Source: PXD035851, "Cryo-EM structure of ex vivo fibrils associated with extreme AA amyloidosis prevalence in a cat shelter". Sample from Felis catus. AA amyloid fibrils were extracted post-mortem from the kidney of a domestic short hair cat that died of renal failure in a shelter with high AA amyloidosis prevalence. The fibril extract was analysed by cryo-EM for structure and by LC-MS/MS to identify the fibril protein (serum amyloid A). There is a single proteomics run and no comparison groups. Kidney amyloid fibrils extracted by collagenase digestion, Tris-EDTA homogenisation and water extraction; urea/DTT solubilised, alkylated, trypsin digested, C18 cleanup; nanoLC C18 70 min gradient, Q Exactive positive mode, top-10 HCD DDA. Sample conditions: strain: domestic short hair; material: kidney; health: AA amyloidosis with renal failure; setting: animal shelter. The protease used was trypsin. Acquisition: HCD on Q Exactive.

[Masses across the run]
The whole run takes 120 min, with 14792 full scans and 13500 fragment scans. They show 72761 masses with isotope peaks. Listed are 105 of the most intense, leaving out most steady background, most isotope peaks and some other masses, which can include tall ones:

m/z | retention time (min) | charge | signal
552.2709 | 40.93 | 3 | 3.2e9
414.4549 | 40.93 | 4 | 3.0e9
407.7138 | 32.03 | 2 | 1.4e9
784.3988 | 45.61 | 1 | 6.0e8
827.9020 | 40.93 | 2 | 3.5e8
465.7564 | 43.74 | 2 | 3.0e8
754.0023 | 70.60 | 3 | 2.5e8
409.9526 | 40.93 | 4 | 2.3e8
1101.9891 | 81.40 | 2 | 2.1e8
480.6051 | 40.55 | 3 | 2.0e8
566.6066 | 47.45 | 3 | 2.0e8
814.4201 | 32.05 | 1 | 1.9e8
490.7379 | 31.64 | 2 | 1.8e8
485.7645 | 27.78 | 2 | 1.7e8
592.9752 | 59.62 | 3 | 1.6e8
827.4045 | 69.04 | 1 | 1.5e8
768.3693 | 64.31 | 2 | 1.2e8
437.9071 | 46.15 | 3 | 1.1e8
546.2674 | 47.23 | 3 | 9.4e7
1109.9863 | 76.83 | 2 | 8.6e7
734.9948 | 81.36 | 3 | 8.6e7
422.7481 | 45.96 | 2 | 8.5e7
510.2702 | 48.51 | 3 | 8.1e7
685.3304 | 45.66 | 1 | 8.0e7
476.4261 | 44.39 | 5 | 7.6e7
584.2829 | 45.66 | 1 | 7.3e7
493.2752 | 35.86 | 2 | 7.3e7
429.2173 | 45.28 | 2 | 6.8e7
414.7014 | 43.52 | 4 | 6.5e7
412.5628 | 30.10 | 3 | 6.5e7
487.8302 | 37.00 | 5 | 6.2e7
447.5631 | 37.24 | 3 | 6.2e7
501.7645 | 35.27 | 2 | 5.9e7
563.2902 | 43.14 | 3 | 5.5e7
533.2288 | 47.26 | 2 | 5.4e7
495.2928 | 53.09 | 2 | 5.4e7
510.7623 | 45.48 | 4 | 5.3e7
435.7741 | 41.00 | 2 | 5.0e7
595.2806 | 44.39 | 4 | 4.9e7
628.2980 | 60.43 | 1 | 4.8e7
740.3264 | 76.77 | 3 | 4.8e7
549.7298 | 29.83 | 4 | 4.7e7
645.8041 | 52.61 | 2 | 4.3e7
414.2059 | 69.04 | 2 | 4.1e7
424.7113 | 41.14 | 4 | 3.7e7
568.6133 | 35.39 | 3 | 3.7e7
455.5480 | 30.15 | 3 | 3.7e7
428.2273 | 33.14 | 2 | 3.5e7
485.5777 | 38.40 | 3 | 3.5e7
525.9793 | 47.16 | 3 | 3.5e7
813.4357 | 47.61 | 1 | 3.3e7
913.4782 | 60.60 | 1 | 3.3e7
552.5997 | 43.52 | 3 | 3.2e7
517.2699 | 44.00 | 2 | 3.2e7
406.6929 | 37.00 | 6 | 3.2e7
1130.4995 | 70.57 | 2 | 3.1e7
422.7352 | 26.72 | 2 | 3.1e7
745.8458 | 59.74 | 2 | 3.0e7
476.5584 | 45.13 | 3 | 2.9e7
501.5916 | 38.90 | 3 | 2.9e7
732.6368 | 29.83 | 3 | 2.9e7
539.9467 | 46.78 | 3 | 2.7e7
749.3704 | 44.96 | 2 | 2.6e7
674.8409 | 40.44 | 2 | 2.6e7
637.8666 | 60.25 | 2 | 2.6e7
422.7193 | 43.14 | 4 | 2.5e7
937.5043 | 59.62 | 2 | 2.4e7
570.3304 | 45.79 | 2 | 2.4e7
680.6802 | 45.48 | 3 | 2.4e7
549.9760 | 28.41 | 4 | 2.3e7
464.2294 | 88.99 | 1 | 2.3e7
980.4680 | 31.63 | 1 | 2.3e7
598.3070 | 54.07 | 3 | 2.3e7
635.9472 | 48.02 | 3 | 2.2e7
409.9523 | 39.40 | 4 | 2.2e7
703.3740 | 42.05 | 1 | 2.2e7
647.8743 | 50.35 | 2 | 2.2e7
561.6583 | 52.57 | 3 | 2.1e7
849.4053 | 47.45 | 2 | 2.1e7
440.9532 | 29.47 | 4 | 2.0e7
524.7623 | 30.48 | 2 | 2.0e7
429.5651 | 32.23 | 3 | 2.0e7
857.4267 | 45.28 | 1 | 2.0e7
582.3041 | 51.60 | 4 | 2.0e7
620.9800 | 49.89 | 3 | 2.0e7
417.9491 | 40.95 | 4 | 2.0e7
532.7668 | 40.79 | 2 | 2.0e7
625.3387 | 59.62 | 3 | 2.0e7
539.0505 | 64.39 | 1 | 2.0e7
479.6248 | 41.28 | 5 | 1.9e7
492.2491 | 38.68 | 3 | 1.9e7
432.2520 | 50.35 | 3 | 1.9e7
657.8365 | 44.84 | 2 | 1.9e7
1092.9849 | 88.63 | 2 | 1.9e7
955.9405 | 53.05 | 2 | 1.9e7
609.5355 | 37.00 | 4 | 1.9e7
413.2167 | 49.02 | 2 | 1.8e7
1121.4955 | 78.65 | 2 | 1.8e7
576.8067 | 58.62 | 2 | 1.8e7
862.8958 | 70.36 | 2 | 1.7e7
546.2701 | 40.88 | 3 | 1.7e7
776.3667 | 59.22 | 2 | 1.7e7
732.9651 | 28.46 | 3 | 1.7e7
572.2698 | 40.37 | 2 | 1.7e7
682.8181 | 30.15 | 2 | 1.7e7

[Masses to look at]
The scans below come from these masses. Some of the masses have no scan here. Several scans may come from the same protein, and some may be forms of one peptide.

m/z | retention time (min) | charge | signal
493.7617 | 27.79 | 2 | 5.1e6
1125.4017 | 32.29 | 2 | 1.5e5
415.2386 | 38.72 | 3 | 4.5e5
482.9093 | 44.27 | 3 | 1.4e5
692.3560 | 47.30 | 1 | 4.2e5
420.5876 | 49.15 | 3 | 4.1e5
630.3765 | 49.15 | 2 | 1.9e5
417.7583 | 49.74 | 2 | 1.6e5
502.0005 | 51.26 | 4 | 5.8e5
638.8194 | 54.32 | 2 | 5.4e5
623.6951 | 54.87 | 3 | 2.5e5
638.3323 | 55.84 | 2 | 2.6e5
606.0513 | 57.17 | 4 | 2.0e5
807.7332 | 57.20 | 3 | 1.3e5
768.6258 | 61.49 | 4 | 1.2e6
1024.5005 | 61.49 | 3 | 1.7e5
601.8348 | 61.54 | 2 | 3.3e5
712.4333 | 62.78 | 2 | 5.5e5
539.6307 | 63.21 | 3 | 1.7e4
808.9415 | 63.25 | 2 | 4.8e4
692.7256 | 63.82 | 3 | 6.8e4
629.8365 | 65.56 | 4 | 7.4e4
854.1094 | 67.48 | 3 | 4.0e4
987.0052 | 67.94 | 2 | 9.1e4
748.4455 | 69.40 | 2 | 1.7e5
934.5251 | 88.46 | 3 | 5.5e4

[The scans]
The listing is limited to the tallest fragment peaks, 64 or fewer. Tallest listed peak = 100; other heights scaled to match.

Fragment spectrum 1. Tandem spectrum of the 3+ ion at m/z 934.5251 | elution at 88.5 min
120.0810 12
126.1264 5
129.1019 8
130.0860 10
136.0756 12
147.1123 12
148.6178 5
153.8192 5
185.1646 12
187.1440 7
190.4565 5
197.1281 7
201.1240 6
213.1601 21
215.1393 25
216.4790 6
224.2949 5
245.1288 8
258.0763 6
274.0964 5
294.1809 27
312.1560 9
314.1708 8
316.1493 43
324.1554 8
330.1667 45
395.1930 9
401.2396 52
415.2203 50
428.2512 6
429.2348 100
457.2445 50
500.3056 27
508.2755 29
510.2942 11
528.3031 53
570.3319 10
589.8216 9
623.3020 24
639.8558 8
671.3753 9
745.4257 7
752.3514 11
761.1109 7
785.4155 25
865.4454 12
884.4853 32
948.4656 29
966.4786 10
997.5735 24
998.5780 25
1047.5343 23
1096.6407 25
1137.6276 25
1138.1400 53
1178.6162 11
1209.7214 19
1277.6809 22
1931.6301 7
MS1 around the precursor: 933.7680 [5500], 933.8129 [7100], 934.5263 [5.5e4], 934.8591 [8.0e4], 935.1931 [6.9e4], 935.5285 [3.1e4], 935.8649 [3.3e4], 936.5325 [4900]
Best candidate: ITDVVPPEAIDELTVLVLVNTIYFK
Assignment confidence: high, 99%
Alternative assignments: n/a
From: Serpin family C member 1 (SERPINC1, A0ABI7WBG2)
Identified fragments:
immonium F	120.0810
y1-H2O	129.1019
y1-NH3	130.0860
immonium Y	136.0756
y1	147.1123
VL-CO internal	185.1646
a2	187.1440
b2-H2O	197.1281
TV internal	201.1240
VL internal	213.1601
b2	215.1393
y2	294.1809
b3-H2O	312.1560
DVV internal	314.1708
TDV internal	316.1493
PPE internal	324.1554
b3	330.1667
PPEA internal	395.1930
a4	401.2396
TDVV internal	415.2203
LVNT internal	428.2512
b4	429.2348
y3	457.2445
a5	500.3056
PPEAI internal	508.2755
b5-H2O	510.2942
b5	528.3031
y4	570.3319
PPEAID internal	623.3020
y5	671.3753
y6	785.4155
y7	884.4853
y8	997.5735
y8 M+1	998.5780
y9	1096.6407
y20^2+	1137.6276
y10	1209.7214

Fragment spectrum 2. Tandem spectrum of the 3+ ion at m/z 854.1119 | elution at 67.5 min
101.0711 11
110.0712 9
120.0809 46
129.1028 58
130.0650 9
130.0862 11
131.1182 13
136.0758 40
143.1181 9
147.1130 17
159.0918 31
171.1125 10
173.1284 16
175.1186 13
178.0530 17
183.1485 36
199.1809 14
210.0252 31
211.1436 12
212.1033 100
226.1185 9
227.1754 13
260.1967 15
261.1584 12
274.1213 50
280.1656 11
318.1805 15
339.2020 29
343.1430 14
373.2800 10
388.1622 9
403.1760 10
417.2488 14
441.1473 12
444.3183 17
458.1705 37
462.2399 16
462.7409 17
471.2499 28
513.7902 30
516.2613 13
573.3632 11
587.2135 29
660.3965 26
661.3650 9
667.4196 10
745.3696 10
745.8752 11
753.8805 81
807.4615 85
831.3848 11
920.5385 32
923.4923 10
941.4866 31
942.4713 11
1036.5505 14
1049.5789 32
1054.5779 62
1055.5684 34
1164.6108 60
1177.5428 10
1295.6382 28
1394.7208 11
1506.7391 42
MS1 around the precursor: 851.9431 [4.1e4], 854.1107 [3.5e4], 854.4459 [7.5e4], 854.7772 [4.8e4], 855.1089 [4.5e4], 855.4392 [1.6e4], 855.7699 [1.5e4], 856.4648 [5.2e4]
Best candidate: LC[+57.0215]NKPIQSLPNMDEIFSEALLK
Assignment confidence: high, 99%
Alternative assignments: n/a
From: Peroxisomal bifunctional enzyme (EHHADH, A0ABI8A615)
Identified fragments:
immonium Q	101.0711
immonium F	120.0809
y1-H2O	129.1028
y1-NH3	130.0862
y1	147.1130
PI-CO internal	183.1485
LL-CO internal	199.1809
PI internal	211.1436
PN internal	212.1033
LL internal	227.1754
y2	260.1967
IF internal	261.1584
b2	274.1213
PIQ internal	339.2020
PNM internal	343.1430
y3	373.2800
b3	388.1622
C[+57.0215]NK internal	403.1760
y4	444.3183
PNMD internal	458.1705
b8-H2O^2+	462.2399
b8-NH3^2+	462.7409
b8^2+	471.2499
b4	516.2613
y5	573.3632
PNMDE internal	587.2135
y6	660.3965
y13-NH3^2+	745.3696
y13-NH3^2+ M+1	745.8752
y13^2+	753.8805
y7	807.4615
y8	920.5385
b8-H2O	923.4923
b8	941.4866
b16-NH3^2+	942.4713
b9-H2O	1036.5505
y9	1049.5789
b9	1054.5779
y10	1164.6108
y11	1295.6382
y13	1506.7391

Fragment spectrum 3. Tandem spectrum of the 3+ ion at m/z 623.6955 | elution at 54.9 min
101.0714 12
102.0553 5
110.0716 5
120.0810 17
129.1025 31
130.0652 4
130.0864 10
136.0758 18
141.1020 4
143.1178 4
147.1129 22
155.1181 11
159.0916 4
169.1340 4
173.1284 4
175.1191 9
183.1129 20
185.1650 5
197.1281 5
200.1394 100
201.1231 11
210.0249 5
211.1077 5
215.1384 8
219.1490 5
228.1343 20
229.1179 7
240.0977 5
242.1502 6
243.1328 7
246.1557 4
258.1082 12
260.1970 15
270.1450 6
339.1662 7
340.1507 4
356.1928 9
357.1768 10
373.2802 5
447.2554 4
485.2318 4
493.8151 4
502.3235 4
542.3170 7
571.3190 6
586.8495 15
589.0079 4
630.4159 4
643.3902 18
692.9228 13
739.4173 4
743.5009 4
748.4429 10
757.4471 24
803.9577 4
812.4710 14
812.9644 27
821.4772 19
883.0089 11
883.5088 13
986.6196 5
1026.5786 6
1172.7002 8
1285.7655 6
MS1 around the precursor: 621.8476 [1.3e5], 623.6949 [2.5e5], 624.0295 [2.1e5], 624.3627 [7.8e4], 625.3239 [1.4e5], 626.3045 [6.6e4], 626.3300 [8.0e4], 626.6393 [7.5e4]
Best candidate: NLQEVLGEDKLKEILK
Assignment confidence: high, 99%
Alternative assignments: n/a
From: Tyrosine--tRNA ligase (YARS1, A0ABI8AN20)
Identified fragments:
immonium Q	101.0714
immonium E	102.0553
y1-H2O	129.1025
y1-NH3	130.0864
y1	147.1129
a2	200.1394
EV-CO internal	201.1231
b2-NH3	211.1077
EI-CO internal	215.1384
b2	228.1343
EV internal	229.1179
QE-H2O internal	240.0977
LQ internal	242.1502
EI internal	243.1328
QE internal	258.1082
y2	260.1970
b3-NH3	339.1662
b3	356.1928
QEV internal	357.1768
y3	373.2802
b4	485.2318
y8^2+	493.8151
y4	502.3235
y10^2+	586.8495
y5	630.4159
y11^2+	643.3902
y12^2+	692.9228
y6	743.5009
y13-H2O^2+	748.4429
y13^2+	757.4471
y14-H2O^2+	812.4710
y14-NH3^2+	812.9644
y14^2+	821.4772
y8	986.6196
y10	1172.7002
y11	1285.7655

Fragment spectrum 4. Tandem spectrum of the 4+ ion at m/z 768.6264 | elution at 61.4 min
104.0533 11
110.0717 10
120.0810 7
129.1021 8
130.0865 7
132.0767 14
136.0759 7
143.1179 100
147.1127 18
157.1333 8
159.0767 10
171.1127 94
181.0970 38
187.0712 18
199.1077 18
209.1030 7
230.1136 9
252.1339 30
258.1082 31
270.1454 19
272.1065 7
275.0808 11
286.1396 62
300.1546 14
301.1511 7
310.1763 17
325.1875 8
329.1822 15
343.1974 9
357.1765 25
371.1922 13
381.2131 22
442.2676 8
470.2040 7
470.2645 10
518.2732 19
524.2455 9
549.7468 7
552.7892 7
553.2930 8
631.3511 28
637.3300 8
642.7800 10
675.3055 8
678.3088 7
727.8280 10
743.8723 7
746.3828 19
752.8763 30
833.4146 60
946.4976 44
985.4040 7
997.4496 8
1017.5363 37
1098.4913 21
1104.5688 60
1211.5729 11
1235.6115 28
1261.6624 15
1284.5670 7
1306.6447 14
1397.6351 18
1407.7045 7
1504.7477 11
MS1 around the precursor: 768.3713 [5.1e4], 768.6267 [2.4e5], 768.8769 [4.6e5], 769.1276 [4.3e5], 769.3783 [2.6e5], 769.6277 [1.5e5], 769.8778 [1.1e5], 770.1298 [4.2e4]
Best candidate: VADALTQAVAHM[+15.9949]DDLPTAMSALSDLHAYK
Assignment confidence: high, 98%
Alternative assignments: n/a
From: Hemoglobin subunit alpha (HBA, P07405) (or a close relative)
Identified fragments:
immonium M	104.0533
immonium H	110.0717
y1-H2O	129.1021
y1-NH3	130.0865
immonium Y	136.0759
a2	143.1179
y1	147.1127
SA internal	159.0767
b2	171.1127
PT-H2O internal	181.0970
AD internal	187.0712
PT internal	199.1077
AH internal	209.1030
TQ internal	230.1136
PTA-H2O internal	252.1339
ADA internal	258.1082
PTA internal	270.1454
b3	286.1396
DAL internal	300.1546
TQA internal	301.1511
y2	310.1763
LTQ-H2O internal	325.1875
a4	329.1822
LTQ internal	343.1974
b4	357.1765
ADAL internal	371.1922
y3	381.2131
a5	442.2676
b5	470.2645
y4	518.2732
y10^2+	552.7892
b6-H2O	553.2930
y5	631.3511
b14^2+	727.8280
y14-H2O^2+	743.8723
y6	746.3828
y14^2+	752.8763
y7	833.4146
y8	946.4976
y9	1017.5363
y10	1104.5688
y11	1235.6115
y12	1306.6447
y13	1407.7045
y14	1504.7477

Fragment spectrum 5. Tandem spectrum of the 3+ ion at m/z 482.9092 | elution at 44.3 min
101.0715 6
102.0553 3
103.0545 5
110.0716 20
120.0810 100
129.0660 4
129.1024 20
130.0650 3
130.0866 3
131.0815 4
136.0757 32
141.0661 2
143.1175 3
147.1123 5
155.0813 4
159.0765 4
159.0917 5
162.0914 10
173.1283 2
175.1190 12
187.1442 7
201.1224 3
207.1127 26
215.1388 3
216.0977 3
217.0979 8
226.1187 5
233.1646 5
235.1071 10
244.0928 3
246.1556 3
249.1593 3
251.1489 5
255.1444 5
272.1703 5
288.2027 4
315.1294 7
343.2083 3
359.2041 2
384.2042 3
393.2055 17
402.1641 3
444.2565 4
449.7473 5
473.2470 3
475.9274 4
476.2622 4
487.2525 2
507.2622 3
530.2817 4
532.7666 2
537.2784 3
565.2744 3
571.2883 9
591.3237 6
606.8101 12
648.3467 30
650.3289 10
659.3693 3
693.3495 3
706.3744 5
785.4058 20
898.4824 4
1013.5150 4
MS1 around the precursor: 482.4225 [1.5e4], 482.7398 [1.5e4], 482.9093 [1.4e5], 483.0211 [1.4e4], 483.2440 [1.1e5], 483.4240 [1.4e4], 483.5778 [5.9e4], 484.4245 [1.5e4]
Best candidate: FSAGADIHGFTAPR
Assignment confidence: high, 99%
Alternative assignments: n/a
From: Peroxisomal bifunctional enzyme (EHHADH, A0ABI8A615)
Identified fragments:
AG-CO internal	101.0715
immonium H	110.0716
immonium F	120.0810
AG internal	129.0660
SA-CO internal	131.0815
SA-H2O internal	141.0661
SA internal	159.0765
y1	175.1190
a2	207.1127
SAG internal	216.0977
b2-H2O	217.0979
b2	235.1071
GAD internal	244.0928
IH internal	251.1489
y2-NH3	255.1444
y2	272.1703
AGAD internal	315.1294
y3	343.2083
y7-H2O^2+	384.2042
y7^2+	393.2055
y4	444.2565
y8^2+	449.7473
y9^2+	507.2622
y11^2+	571.2883
y5	591.3237
y12^2+	606.8101
y6	648.3467
y13^2+	650.3289
y7	785.4058
y8	898.4824
y9	1013.5150

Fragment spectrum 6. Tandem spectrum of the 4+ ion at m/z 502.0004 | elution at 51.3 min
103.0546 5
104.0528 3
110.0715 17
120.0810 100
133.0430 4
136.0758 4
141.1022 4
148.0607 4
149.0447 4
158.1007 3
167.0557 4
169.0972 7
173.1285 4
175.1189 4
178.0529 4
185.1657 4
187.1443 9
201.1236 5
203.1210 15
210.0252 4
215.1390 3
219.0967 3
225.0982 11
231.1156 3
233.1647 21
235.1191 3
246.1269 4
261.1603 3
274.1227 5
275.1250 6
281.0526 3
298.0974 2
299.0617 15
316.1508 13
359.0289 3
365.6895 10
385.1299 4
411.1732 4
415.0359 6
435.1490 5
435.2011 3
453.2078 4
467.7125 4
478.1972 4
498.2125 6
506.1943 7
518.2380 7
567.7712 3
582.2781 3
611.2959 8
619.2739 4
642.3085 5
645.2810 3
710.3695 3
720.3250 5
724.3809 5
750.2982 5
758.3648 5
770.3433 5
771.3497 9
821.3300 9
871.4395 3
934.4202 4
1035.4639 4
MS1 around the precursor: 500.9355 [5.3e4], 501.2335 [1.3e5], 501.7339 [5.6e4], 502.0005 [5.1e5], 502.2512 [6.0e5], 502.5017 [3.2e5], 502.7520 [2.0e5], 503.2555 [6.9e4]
Best candidate: FLSHC[+57.0215]LLVTLAC[+57.0215]HHPAE
Assignment confidence: high, 99%
Alternative assignments: n/a
From: Hemoglobin subunit alpha (HBA, P07405) (or a close relative)
Identified fragments:
immonium H	110.0715
immonium F	120.0810
immonium C(cam)	133.0430
PA-CO internal	141.1022
y1	148.0607
PA internal	169.0972
LS-CO internal	173.1285
TL-CO internal	187.1443
LS internal	201.1236
TL internal	215.1390
y2	219.0967
SH internal	225.0982
a2	233.1647
HP internal	235.1191
C[+57.0215]L-CO internal	246.1269
b2	261.1603
C[+57.0215]L internal	274.1227
HH internal	275.1250
HC[+57.0215] internal	298.0974
y3	316.1508
SHC[+57.0215] internal	385.1299
y7^2+	411.1732
y4-H2O	435.2011
y4	453.2078
y8^2+	467.7125
LSHC[+57.0215] internal	498.2125
AC[+57.0215]HH internal	506.1943
y9^2+	518.2380
y10^2+	567.7712
y15^3+	582.2781
b5	645.2810
y6	750.2982
b6	758.3648
y7	821.3300
b7	871.4395
y8	934.4202
y9	1035.4639

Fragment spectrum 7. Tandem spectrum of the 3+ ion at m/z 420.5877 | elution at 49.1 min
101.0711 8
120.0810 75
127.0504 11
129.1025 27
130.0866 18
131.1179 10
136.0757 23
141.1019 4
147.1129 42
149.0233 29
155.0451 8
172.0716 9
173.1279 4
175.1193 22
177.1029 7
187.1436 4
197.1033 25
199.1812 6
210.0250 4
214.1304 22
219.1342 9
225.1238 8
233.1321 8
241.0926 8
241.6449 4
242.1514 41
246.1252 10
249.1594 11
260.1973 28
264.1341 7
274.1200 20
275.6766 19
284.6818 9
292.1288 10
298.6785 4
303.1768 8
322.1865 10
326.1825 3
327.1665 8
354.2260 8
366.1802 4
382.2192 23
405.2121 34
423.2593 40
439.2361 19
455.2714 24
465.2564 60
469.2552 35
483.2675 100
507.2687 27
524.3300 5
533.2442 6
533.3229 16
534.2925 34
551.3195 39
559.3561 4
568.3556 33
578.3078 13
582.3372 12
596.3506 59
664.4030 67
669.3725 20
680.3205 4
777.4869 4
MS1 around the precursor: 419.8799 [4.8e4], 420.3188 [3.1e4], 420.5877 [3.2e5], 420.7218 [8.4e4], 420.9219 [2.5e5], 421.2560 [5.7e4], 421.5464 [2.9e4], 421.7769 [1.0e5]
Best candidate: GRPATILQYLK
Assignment confidence: high, 99%
Alternative assignments: n/a
From: Coagulation factor IX (F9, Q6SA95)
Identified fragments:
immonium Q	101.0711
y1-H2O	129.1025
y1-NH3	130.0866
immonium Y	136.0757
y1	147.1129
b2-NH3	197.1033
b2	214.1304
b5-H2O^2+	233.1321
LQ internal	242.1514
y2	260.1973
QY-CO internal	264.1341
QY internal	292.1288
b6^2+	298.6785
a4	354.2260
b4	382.2192
LQY internal	405.2121
y3	423.2593
a5	455.2714
b5-H2O	465.2564
b5	483.2675
y4-NH3	534.2925
y4	551.3195
a6	568.3556
b6	596.3506
y5	664.4030
y6	777.4869

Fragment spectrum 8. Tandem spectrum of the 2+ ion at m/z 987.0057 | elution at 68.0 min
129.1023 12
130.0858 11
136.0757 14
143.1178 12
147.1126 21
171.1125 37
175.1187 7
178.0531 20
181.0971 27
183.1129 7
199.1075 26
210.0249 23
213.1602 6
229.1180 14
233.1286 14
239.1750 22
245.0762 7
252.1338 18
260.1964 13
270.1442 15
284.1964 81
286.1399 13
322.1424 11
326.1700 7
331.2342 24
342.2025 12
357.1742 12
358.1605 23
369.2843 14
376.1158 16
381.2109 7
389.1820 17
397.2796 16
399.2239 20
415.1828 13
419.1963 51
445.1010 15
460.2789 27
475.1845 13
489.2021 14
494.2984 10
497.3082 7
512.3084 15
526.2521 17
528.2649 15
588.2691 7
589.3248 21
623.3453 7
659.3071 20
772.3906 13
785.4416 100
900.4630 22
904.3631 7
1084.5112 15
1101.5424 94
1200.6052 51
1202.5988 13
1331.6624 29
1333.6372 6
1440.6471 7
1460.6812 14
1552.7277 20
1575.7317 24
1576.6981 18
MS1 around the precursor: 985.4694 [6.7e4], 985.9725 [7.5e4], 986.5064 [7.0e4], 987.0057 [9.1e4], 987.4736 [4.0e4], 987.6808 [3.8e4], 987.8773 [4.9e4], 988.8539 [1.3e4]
Best candidate: LGILDEMVNSDPVEEAIK at M+1
Assignment confidence: high, 99%
Alternative assignments: n/a
From: Peroxisomal bifunctional enzyme (EHHADH, A0ABI8A615)
Identified fragments:
y1-H2O	129.1023
y1-NH3	130.0858
a2	143.1178
y1	147.1126
b2	171.1125
LD internal	229.1180
DE internal	245.0762
y2	260.1964
b3	284.1964
PVE internal	326.1700
y3	331.2342
ILD internal	342.2025
LDE internal	358.1605
a4	369.2843
DEM internal	376.1158
b4	397.2796
GILD internal	399.2239
y4	460.2789
DEMV internal	475.1845
LDEM internal	489.2021
b5-H2O	494.2984
b5	512.3084
PVEEA internal	526.2521
y5	589.3248
b6-H2O	623.3453
b7	772.3906
y7	785.4416
y8	900.4630
y10-NH3	1084.5112
y10	1101.5424
y11	1200.6052
y12	1331.6624
y13	1460.6812
y14	1575.7317

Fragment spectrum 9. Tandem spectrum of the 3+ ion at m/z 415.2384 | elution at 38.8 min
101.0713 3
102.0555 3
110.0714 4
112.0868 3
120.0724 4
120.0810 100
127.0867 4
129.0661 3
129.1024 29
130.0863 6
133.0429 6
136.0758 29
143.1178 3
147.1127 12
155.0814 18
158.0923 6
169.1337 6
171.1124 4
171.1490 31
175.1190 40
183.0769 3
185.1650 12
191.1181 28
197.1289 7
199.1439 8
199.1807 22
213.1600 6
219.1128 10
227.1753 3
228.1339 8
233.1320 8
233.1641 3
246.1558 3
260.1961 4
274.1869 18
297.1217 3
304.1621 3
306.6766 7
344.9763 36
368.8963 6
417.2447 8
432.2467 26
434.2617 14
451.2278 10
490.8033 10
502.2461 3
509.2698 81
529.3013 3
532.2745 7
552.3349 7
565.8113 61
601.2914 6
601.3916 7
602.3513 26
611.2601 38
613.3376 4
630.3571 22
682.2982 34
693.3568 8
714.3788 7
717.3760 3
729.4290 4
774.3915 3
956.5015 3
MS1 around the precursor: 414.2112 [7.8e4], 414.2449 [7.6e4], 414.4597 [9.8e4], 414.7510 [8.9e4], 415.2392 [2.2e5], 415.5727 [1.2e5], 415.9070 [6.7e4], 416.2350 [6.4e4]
Best candidate: IISRDEILER
Assignment confidence: high, 99%
Alternative assignments: n/a
From: Peroxisomal bifunctional enzyme (EHHADH, A0ABI8A615)
Identified fragments:
immonium E	102.0555
immonium R-NH3	112.0868
y1-NH3	158.0923
y1	175.1190
a2	199.1807
b2	227.1753
y2	304.1621
y3	417.2447
y8^2+	509.2698
y9^2+	565.8113
b6	714.3788
y6	774.3915

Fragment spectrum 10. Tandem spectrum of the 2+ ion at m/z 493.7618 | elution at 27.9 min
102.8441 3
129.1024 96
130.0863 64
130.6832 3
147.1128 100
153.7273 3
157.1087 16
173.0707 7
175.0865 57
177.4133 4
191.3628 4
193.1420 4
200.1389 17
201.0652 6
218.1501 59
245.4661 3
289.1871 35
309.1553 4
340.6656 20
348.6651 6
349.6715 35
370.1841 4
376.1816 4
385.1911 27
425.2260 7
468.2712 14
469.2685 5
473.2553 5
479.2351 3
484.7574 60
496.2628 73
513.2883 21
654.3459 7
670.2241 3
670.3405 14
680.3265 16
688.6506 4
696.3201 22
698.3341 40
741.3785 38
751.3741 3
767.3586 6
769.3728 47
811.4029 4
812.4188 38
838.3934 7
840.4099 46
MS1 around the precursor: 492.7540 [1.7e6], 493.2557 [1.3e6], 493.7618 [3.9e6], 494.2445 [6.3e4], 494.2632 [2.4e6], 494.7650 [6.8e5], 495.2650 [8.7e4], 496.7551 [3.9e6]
Best candidate: none found

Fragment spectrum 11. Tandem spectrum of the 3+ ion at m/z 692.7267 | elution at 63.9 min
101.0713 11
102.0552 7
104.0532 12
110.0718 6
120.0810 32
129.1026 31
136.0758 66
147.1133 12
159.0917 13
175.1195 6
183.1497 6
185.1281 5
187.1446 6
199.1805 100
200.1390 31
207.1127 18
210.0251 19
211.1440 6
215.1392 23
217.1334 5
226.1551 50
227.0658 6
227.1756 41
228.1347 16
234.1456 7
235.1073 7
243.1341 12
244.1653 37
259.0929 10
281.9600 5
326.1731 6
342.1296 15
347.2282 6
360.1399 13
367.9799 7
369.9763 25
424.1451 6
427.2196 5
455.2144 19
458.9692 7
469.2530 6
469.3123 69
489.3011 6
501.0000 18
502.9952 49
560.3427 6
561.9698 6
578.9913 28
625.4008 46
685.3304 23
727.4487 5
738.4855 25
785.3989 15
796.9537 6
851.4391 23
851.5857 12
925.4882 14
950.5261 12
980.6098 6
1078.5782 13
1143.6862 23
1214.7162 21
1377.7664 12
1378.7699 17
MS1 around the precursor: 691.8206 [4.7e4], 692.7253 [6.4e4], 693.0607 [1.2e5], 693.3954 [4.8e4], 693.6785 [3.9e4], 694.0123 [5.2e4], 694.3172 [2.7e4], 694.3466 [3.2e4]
Best candidate: ILEETLYAYELLGVPKPK
Assignment confidence: high, 99%
Alternative assignments: n/a
From: Dihydroxyacetone phosphate acyltransferase (GNPAT, A0ABI7XL19)
Identified fragments:
immonium E	102.0552
y1-H2O	129.1026
immonium Y	136.0758
y1	147.1133
TL-CO internal	187.1446
a2	199.1805
YA-CO internal	207.1127
TL internal	215.1392
y2-H2O	226.1551
b2	227.1756
YA internal	235.1073
LE internal	243.1341
y2	244.1653
EE internal	259.0929
EET-H2O internal	342.1296
EET internal	360.1399
y4	469.3123
y6	625.4008
y7	738.4855
y8	851.5857
y16^2+	925.4882
y9	980.6098
y10	1143.6862
y11	1214.7162
y12	1377.7664
y12 M+1	1378.7699

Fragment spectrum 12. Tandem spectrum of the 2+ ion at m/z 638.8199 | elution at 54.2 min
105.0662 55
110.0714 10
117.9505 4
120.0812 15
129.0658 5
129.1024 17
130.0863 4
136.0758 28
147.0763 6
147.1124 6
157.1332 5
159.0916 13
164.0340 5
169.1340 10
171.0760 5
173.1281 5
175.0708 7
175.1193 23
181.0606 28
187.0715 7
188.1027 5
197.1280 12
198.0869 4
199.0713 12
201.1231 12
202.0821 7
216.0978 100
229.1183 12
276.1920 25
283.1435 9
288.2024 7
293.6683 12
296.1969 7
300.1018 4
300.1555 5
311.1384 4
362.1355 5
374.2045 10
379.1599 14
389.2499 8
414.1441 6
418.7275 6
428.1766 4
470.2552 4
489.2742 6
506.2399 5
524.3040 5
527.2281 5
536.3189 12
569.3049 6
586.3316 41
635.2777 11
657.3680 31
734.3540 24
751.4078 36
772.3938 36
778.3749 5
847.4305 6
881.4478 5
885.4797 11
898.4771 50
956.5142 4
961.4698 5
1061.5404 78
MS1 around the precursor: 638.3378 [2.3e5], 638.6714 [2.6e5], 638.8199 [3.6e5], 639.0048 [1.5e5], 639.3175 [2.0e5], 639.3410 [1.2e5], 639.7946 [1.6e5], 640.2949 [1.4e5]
Best candidate: not identified

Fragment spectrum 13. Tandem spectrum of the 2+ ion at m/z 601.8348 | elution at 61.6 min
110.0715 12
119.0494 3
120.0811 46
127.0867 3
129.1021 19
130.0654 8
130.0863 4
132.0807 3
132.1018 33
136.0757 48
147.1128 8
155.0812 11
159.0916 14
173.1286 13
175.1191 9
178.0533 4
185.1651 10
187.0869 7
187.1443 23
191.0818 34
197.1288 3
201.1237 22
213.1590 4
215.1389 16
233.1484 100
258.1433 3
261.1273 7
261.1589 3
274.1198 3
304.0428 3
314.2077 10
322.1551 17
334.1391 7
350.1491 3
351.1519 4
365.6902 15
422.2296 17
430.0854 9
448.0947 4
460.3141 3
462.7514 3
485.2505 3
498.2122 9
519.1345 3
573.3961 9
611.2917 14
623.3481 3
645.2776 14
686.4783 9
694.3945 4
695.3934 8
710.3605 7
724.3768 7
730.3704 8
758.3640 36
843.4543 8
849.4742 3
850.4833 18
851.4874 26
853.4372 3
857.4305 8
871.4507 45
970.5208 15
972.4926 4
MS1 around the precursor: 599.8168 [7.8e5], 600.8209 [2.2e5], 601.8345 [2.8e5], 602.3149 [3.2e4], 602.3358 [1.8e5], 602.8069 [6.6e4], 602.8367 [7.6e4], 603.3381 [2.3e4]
Relative to scan 6, this peptide measures about 802.32 Da lighter. Recurring here: that scan's b2, b5, b6 and b7. Shifted by that mass: that scan's y8 to 132.1018 (y1 here), y9 to 233.1484 (y2 here).
Best candidate: FLSHC[+57.0215]LLVTL
Assignment confidence: high, 99%
Alternative assignments: n/a
From: Hemoglobin subunit alpha (HBA, P07405) (or a close relative)
Identified fragments:
immonium H	110.0715
immonium F	120.0811
y1	132.1018
LS-CO internal	173.1286
LV-CO internal	185.1651
LS internal	201.1237
LV internal	213.1590
y2-H2O	215.1389
y2	233.1484
b2	261.1589
C[+57.0215]L internal	274.1198
y3-H2O	314.2077
y8-H2O^2+	462.7514
b4	485.2505
LSHC[+57.0215] internal	498.2122
b5	645.2776
a6	730.3704
b6	758.3640
a7	843.4543
b7-H2O	853.4372
b7	871.4507
b8	970.5208

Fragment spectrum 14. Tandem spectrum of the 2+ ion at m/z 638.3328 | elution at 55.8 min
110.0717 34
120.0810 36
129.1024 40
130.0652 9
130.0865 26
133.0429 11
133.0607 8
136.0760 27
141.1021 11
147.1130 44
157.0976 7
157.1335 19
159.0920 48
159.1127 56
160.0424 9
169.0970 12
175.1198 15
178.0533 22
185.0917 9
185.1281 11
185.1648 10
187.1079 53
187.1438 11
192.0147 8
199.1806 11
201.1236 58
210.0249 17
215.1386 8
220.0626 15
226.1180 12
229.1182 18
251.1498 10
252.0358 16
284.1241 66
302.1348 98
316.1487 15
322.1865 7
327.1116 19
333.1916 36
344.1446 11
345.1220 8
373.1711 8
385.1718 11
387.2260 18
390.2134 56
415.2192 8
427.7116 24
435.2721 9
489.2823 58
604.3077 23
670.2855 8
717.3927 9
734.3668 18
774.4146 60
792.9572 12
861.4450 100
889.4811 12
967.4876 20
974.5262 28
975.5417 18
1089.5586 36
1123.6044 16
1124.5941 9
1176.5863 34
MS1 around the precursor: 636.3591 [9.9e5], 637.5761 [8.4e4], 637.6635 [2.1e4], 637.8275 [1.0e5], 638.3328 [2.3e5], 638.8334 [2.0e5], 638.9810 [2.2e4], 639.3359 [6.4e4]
Best candidate: VSDLSGLDVGWK
Assignment confidence: high, 99%
Alternative assignments: n/a
From: Peroxisomal bifunctional enzyme (EHHADH, A0ABI8A615)
Identified fragments:
y1-H2O	129.1024
y1-NH3	130.0865
y1	147.1130
VG internal	157.0976
immonium W	159.0920
a2	159.1127
b2-H2O	169.0970
b2	187.1079
LS internal	201.1236
DL internal	229.1182
b3-H2O	284.1241
b3	302.1348
SDL internal	316.1487
y2	333.1916
DLSG internal	373.1711
a4	387.2260
y3	390.2134
b4	415.2192
y4	489.2823
y5	604.3077
y6	717.3927
y7	774.4146
y8	861.4450
y9	974.5262
y10	1089.5586
y11	1176.5863

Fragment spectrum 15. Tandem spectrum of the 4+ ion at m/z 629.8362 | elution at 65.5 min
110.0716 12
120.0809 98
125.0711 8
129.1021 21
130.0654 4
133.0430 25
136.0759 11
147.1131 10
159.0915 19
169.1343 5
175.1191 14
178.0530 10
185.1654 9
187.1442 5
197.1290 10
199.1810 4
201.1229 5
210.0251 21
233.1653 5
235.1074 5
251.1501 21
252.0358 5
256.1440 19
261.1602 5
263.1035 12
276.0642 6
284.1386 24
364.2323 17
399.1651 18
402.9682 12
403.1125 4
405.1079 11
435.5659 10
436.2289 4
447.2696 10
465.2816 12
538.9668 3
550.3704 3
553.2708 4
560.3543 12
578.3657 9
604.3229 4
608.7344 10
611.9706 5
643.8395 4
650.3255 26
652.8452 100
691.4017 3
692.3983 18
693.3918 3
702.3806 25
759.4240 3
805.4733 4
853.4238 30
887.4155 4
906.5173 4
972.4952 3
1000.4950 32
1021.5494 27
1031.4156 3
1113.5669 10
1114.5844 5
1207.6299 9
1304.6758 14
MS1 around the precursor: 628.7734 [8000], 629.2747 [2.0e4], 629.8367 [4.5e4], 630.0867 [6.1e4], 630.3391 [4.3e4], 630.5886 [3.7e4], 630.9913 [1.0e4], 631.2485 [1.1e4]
Best candidate: LHITLC[+57.0215]DFIVPWDTLSTTQKK
Assignment confidence: high, 99%
Alternative assignments: n/a
From: Metalloproteinase inhibitor 2 (TIMP2, A0ABI7XM89)
Identified fragments:
immonium H	110.0716
immonium F	120.0809
y1-H2O	129.1021
immonium C(cam)	133.0430
y1	147.1131
immonium W	159.0915
VP-CO internal	169.1343
VP internal	197.1290
LS internal	201.1229
FI-CO internal	233.1653
DF-CO internal	235.1074
b2	251.1501
PW-CO internal	256.1440
FI internal	261.1602
DF internal	263.1035
C[+57.0215]D internal	276.0642
PW internal	284.1386
b3	364.2323
PWD internal	399.1651
y11^3+	435.5659
b4-H2O	447.2696
b4	465.2816
a5	550.3704
b5-H2O	560.3543
b5	578.3657
y10^2+	604.3229
y11-H2O^2+	643.8395
y11^2+	652.8452
y6	692.3983
y12^2+	702.3806
y7	805.4733
b7	853.4238
y8	906.5173
a8	972.4952
b8	1000.4950
y9	1021.5494
b9	1113.5669
y10	1207.6299
y11	1304.6758

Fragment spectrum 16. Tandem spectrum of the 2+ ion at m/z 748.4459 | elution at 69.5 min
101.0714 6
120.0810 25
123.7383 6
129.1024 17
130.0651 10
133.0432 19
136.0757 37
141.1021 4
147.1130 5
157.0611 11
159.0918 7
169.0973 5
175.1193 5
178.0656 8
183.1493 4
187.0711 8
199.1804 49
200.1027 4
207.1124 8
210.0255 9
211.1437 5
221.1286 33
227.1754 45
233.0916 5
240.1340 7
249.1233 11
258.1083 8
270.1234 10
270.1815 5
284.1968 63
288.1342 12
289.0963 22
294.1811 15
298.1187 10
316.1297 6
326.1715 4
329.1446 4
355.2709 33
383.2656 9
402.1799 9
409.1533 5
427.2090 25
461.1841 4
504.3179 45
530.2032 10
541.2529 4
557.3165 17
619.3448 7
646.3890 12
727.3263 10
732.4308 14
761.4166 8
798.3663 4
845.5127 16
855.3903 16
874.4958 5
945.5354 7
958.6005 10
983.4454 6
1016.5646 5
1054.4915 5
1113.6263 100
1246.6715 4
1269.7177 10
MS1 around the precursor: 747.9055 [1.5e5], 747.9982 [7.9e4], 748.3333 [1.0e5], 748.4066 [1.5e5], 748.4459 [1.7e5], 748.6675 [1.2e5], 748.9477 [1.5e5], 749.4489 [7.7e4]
Best candidate: LIGVPAALDLITSGR
Assignment confidence: high, 99%
Alternative assignments: n/a
From: Peroxisomal bifunctional enzyme (EHHADH, A0ABI8A615)
Identified fragments:
y1	175.1193
a2	199.1804
b2	227.1754
PAA internal	240.1340
IGV internal	270.1815
b3	284.1968
a4	355.2709
b4	383.2656
y11^2+	557.3165
y6	646.3890
y7	761.4166
y8	874.4958
y9	945.5354
y10	1016.5646
y11	1113.6263
y13	1269.7177

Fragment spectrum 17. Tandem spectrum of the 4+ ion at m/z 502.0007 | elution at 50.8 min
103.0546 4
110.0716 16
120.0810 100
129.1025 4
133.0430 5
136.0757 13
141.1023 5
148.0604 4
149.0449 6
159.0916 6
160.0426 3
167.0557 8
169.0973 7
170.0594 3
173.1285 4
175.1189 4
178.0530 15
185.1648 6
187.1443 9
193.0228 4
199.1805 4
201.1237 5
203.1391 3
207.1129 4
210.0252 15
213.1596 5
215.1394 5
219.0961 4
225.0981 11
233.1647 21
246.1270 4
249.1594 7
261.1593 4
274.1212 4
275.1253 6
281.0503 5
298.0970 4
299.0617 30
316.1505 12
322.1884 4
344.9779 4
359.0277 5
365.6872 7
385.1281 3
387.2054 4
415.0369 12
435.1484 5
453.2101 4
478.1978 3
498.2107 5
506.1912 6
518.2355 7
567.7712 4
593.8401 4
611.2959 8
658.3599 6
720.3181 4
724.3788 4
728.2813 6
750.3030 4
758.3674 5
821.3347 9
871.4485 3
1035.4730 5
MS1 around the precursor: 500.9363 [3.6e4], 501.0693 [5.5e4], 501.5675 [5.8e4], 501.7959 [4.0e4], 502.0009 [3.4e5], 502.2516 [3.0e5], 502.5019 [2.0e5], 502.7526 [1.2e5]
The same precursor as scan 6. Recurring here: that scan's y2, y3, y4, y6, y7, y9, y9^2+ and y10^2+.
Best candidate: FLSHC[+57.0215]LLVTLAC[+57.0215]HHPAE
Assignment confidence: high, 99%
Alternative assignments: n/a
From: Hemoglobin subunit alpha (HBA, P07405) (or a close relative)
Identified fragments:
immonium H	110.0716
immonium F	120.0810
immonium C(cam)	133.0430
y1	148.0604
y2	219.0961
a2	233.1647
b2	261.1593
y3	316.1505
SHC[+57.0215] internal	385.1281
C[+57.0215]LL internal	387.2054
y4	453.2101
LSHC[+57.0215] internal	498.2107
AC[+57.0215]HH internal	506.1912
y9^2+	518.2355
y10^2+	567.7712
y6	750.3030
b6	758.3674
y7	821.3347
b7	871.4485
y9	1035.4730

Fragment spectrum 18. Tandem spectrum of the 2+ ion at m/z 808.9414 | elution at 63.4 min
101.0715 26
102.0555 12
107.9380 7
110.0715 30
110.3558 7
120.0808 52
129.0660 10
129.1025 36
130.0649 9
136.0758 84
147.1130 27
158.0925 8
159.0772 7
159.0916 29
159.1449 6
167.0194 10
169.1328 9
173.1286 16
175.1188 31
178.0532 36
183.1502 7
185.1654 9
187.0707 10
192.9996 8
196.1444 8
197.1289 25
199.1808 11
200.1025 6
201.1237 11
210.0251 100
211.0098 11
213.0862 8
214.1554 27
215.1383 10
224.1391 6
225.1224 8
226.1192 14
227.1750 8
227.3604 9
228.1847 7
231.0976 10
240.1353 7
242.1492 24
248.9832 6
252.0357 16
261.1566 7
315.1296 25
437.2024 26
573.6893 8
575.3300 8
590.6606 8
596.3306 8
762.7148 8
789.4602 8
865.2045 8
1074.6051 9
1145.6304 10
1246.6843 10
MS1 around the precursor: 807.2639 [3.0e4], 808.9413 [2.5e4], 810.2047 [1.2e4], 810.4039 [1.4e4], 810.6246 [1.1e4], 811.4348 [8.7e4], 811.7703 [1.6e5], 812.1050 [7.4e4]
Best candidate: QLETADGIITSVLEK
Assignment confidence: high, 99%
Alternative assignments: n/a
From: Peroxisomal bifunctional enzyme (EHHADH, A0ABI8A615)
Identified fragments:
a1	101.0715
immonium E	102.0555
y1-H2O	129.1025
y1	147.1130
a2	214.1554
b2-H2O	224.1391
b2-NH3	225.1224
b2	242.1492
y5	575.3300
y7	789.4602
y10	1074.6051
y11	1145.6304
y12	1246.6843

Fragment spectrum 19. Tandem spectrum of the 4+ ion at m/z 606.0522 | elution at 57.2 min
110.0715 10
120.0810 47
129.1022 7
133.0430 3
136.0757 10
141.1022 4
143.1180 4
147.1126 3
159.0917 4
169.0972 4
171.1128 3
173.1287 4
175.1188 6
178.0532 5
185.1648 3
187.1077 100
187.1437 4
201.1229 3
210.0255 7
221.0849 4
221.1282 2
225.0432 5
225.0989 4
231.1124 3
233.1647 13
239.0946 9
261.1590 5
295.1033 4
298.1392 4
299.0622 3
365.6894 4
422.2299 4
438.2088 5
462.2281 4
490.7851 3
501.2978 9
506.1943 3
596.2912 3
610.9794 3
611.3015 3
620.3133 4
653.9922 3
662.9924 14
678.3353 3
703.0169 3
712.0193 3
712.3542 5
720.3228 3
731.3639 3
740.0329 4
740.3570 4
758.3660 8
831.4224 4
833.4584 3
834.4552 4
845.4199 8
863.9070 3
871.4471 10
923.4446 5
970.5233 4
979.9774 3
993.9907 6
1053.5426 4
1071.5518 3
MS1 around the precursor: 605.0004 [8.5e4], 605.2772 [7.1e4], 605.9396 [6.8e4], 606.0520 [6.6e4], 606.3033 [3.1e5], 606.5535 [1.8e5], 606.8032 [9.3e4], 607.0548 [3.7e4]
Relative to scan 17, this peptide measures about 416.21 Da heavier. The peaks in common include scan 17's b2, b6 and b7.
Best candidate: FLSHC[+57.0215]LLVTLAC[+57.0215]HHPAEFTPA
Assignment confidence: high, 99%
Alternative assignments: n/a
From: Hemoglobin subunit alpha (HBA, P07405) (or a close relative)
Identified fragments:
immonium H	110.0715
immonium F	120.0810
immonium C(cam)	133.0430
y2-H2O	169.0972
LS-CO internal	173.1287
y2	187.1077
LS internal	201.1229
SH internal	225.0989
a2	233.1647
b2	261.1590
PAE internal	298.1392
AC[+57.0215]HH internal	506.1943
b15^3+	596.2912
b17^3+	662.9924
b18^3+	712.0193
b18^3+ M+1	712.3542
b6-H2O	740.3570
b6	758.3660
b14^2+	845.4199
b7	871.4471
b8	970.5233
b17^2+	993.9907
b9-H2O	1053.5426
b9	1071.5518

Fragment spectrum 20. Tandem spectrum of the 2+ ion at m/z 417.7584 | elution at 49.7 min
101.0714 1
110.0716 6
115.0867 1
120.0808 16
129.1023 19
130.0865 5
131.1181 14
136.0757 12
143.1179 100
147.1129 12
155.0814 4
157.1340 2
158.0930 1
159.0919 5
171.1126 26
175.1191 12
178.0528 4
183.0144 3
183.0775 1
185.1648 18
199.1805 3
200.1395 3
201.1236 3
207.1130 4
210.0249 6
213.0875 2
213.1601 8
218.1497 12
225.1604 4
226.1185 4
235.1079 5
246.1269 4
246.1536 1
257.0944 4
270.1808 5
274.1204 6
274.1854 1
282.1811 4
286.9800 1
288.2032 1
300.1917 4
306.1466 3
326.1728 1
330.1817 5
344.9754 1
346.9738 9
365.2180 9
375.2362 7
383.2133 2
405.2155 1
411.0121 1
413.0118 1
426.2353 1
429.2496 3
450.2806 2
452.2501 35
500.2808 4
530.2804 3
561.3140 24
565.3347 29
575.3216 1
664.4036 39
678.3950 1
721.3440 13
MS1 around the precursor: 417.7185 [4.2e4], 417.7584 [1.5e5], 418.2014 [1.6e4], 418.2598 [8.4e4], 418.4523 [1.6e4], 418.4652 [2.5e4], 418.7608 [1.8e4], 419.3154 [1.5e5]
Best candidate: GIVISFAK
Assignment confidence: high, 99%
Alternative assignments: n/a
From: Peroxisomal bifunctional enzyme (EHHADH, A0ABI8A615)
Identified fragments:
immonium F	120.0808
y1-H2O	129.1023
y1-NH3	130.0865
a2	143.1179
y1	147.1129
b2	171.1126
IV-CO internal	185.1648
y2-H2O	200.1395
y2-NH3	201.1236
SF-CO internal	207.1130
IV internal	213.1601
y2	218.1497
SF internal	235.1079
b3	270.1808
VIS-H2O internal	282.1811
VIS internal	300.1917
SFA internal	306.1466
y3	365.2180
y4	452.2501
y5	565.3347
y6	664.4036

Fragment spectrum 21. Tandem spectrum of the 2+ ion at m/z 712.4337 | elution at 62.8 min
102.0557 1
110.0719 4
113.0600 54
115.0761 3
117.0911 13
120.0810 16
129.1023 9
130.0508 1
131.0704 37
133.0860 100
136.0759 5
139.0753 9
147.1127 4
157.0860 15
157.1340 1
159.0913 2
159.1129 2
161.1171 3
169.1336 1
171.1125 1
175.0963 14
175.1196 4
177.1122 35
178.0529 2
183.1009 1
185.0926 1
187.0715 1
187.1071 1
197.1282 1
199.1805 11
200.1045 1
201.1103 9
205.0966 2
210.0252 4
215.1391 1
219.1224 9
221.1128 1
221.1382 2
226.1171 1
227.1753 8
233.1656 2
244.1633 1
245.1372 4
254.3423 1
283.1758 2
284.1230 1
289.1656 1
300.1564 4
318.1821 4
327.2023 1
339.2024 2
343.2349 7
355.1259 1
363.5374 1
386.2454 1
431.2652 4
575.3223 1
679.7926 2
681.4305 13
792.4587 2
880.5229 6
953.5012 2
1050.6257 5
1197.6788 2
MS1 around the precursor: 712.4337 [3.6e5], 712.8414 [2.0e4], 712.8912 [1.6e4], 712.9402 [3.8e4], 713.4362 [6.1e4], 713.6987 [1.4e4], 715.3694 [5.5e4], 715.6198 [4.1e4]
Best candidate: LLFGIAQPQLPVK
Assignment confidence: fairly high, 90%
Alternative assignments: n/a
From: Phosphatidylinositol glycan anchor biosynthesis class S (PIGS, A0ABI7ZIN8)
Identified fragments:
immonium F	120.0810
y1-H2O	129.1023
y1	147.1127
a2	199.1805
b2	227.1753
y3	343.2349
b4	431.2652
y6	681.4305
y7-NH3	792.4587
y8	880.5229
y10	1050.6257

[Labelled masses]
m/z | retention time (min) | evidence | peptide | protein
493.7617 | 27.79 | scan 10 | unassigned | -
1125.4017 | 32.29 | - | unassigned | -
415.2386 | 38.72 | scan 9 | IISRDEILER | EHHADH
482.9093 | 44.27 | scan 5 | FSAGADIHGFTAPR | EHHADH
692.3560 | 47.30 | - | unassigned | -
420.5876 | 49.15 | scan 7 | GRPATILQYLK | F9
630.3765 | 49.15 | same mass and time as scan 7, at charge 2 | GRPATILQYLK | F9
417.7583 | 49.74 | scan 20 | GIVISFAK | EHHADH
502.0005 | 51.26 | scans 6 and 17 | FLSHC[+57.0215]LLVTLAC[+57.0215]HHPAE | HBA (or a close relative)
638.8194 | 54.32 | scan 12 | unassigned | -
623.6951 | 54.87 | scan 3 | NLQEVLGEDKLKEILK | YARS1
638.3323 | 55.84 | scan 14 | VSDLSGLDVGWK | EHHADH
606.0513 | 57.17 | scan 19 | FLSHC[+57.0215]LLVTLAC[+57.0215]HHPAEFTPA | HBA (or a close relative)
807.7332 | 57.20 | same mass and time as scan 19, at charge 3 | FLSHC[+57.0215]LLVTLAC[+57.0215]HHPAEFTPA | HBA (or a close relative)
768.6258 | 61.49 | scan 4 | VADALTQAVAHM[+15.9949]DDLPTAMSALSDLHAYK | HBA (or a close relative)
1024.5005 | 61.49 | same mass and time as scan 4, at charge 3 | VADALTQAVAHM[+15.9949]DDLPTAMSALSDLHAYK | HBA (or a close relative)
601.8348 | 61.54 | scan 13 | FLSHC[+57.0215]LLVTL | HBA (or a close relative)
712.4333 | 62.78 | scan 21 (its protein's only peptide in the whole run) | LLFGIAQPQLPVK | PIGS (rests on one peptide)
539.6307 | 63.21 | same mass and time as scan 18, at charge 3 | QLETADGIITSVLEK | EHHADH
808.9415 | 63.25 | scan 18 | QLETADGIITSVLEK | EHHADH
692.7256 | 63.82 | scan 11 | ILEETLYAYELLGVPKPK | GNPAT
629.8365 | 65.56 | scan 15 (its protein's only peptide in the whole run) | LHITLC[+57.0215]DFIVPWDTLSTTQKK | TIMP2 (rests on one peptide)
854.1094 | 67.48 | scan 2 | LC[+57.0215]NKPIQSLPNMDEIFSEALLK | EHHADH
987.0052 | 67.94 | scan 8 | LGILDEMVNSDPVEEAIK at M+1 | EHHADH
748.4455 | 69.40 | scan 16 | LIGVPAALDLITSGR | EHHADH
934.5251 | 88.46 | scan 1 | ITDVVPPEAIDELTVLVLVNTIYFK | SERPINC1

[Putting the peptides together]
- Scans 2, 5, 8, 9, 14, 16, 18 and 20: 8 peptides of Peroxisomal bifunctional enzyme (EHHADH, A0ABI8A615). These scans cover residues 140-153, 225-239, 249-266, 281-302, 394-401, 415-429, 604-615 and 696-705 of its 806 residues.
- Scans 4, 6, 13, 17 and 19: 4 peptides of Hemoglobin subunit alpha (HBA, P07405). These scans cover residues 62-90 and 100-120 of its 141 residues.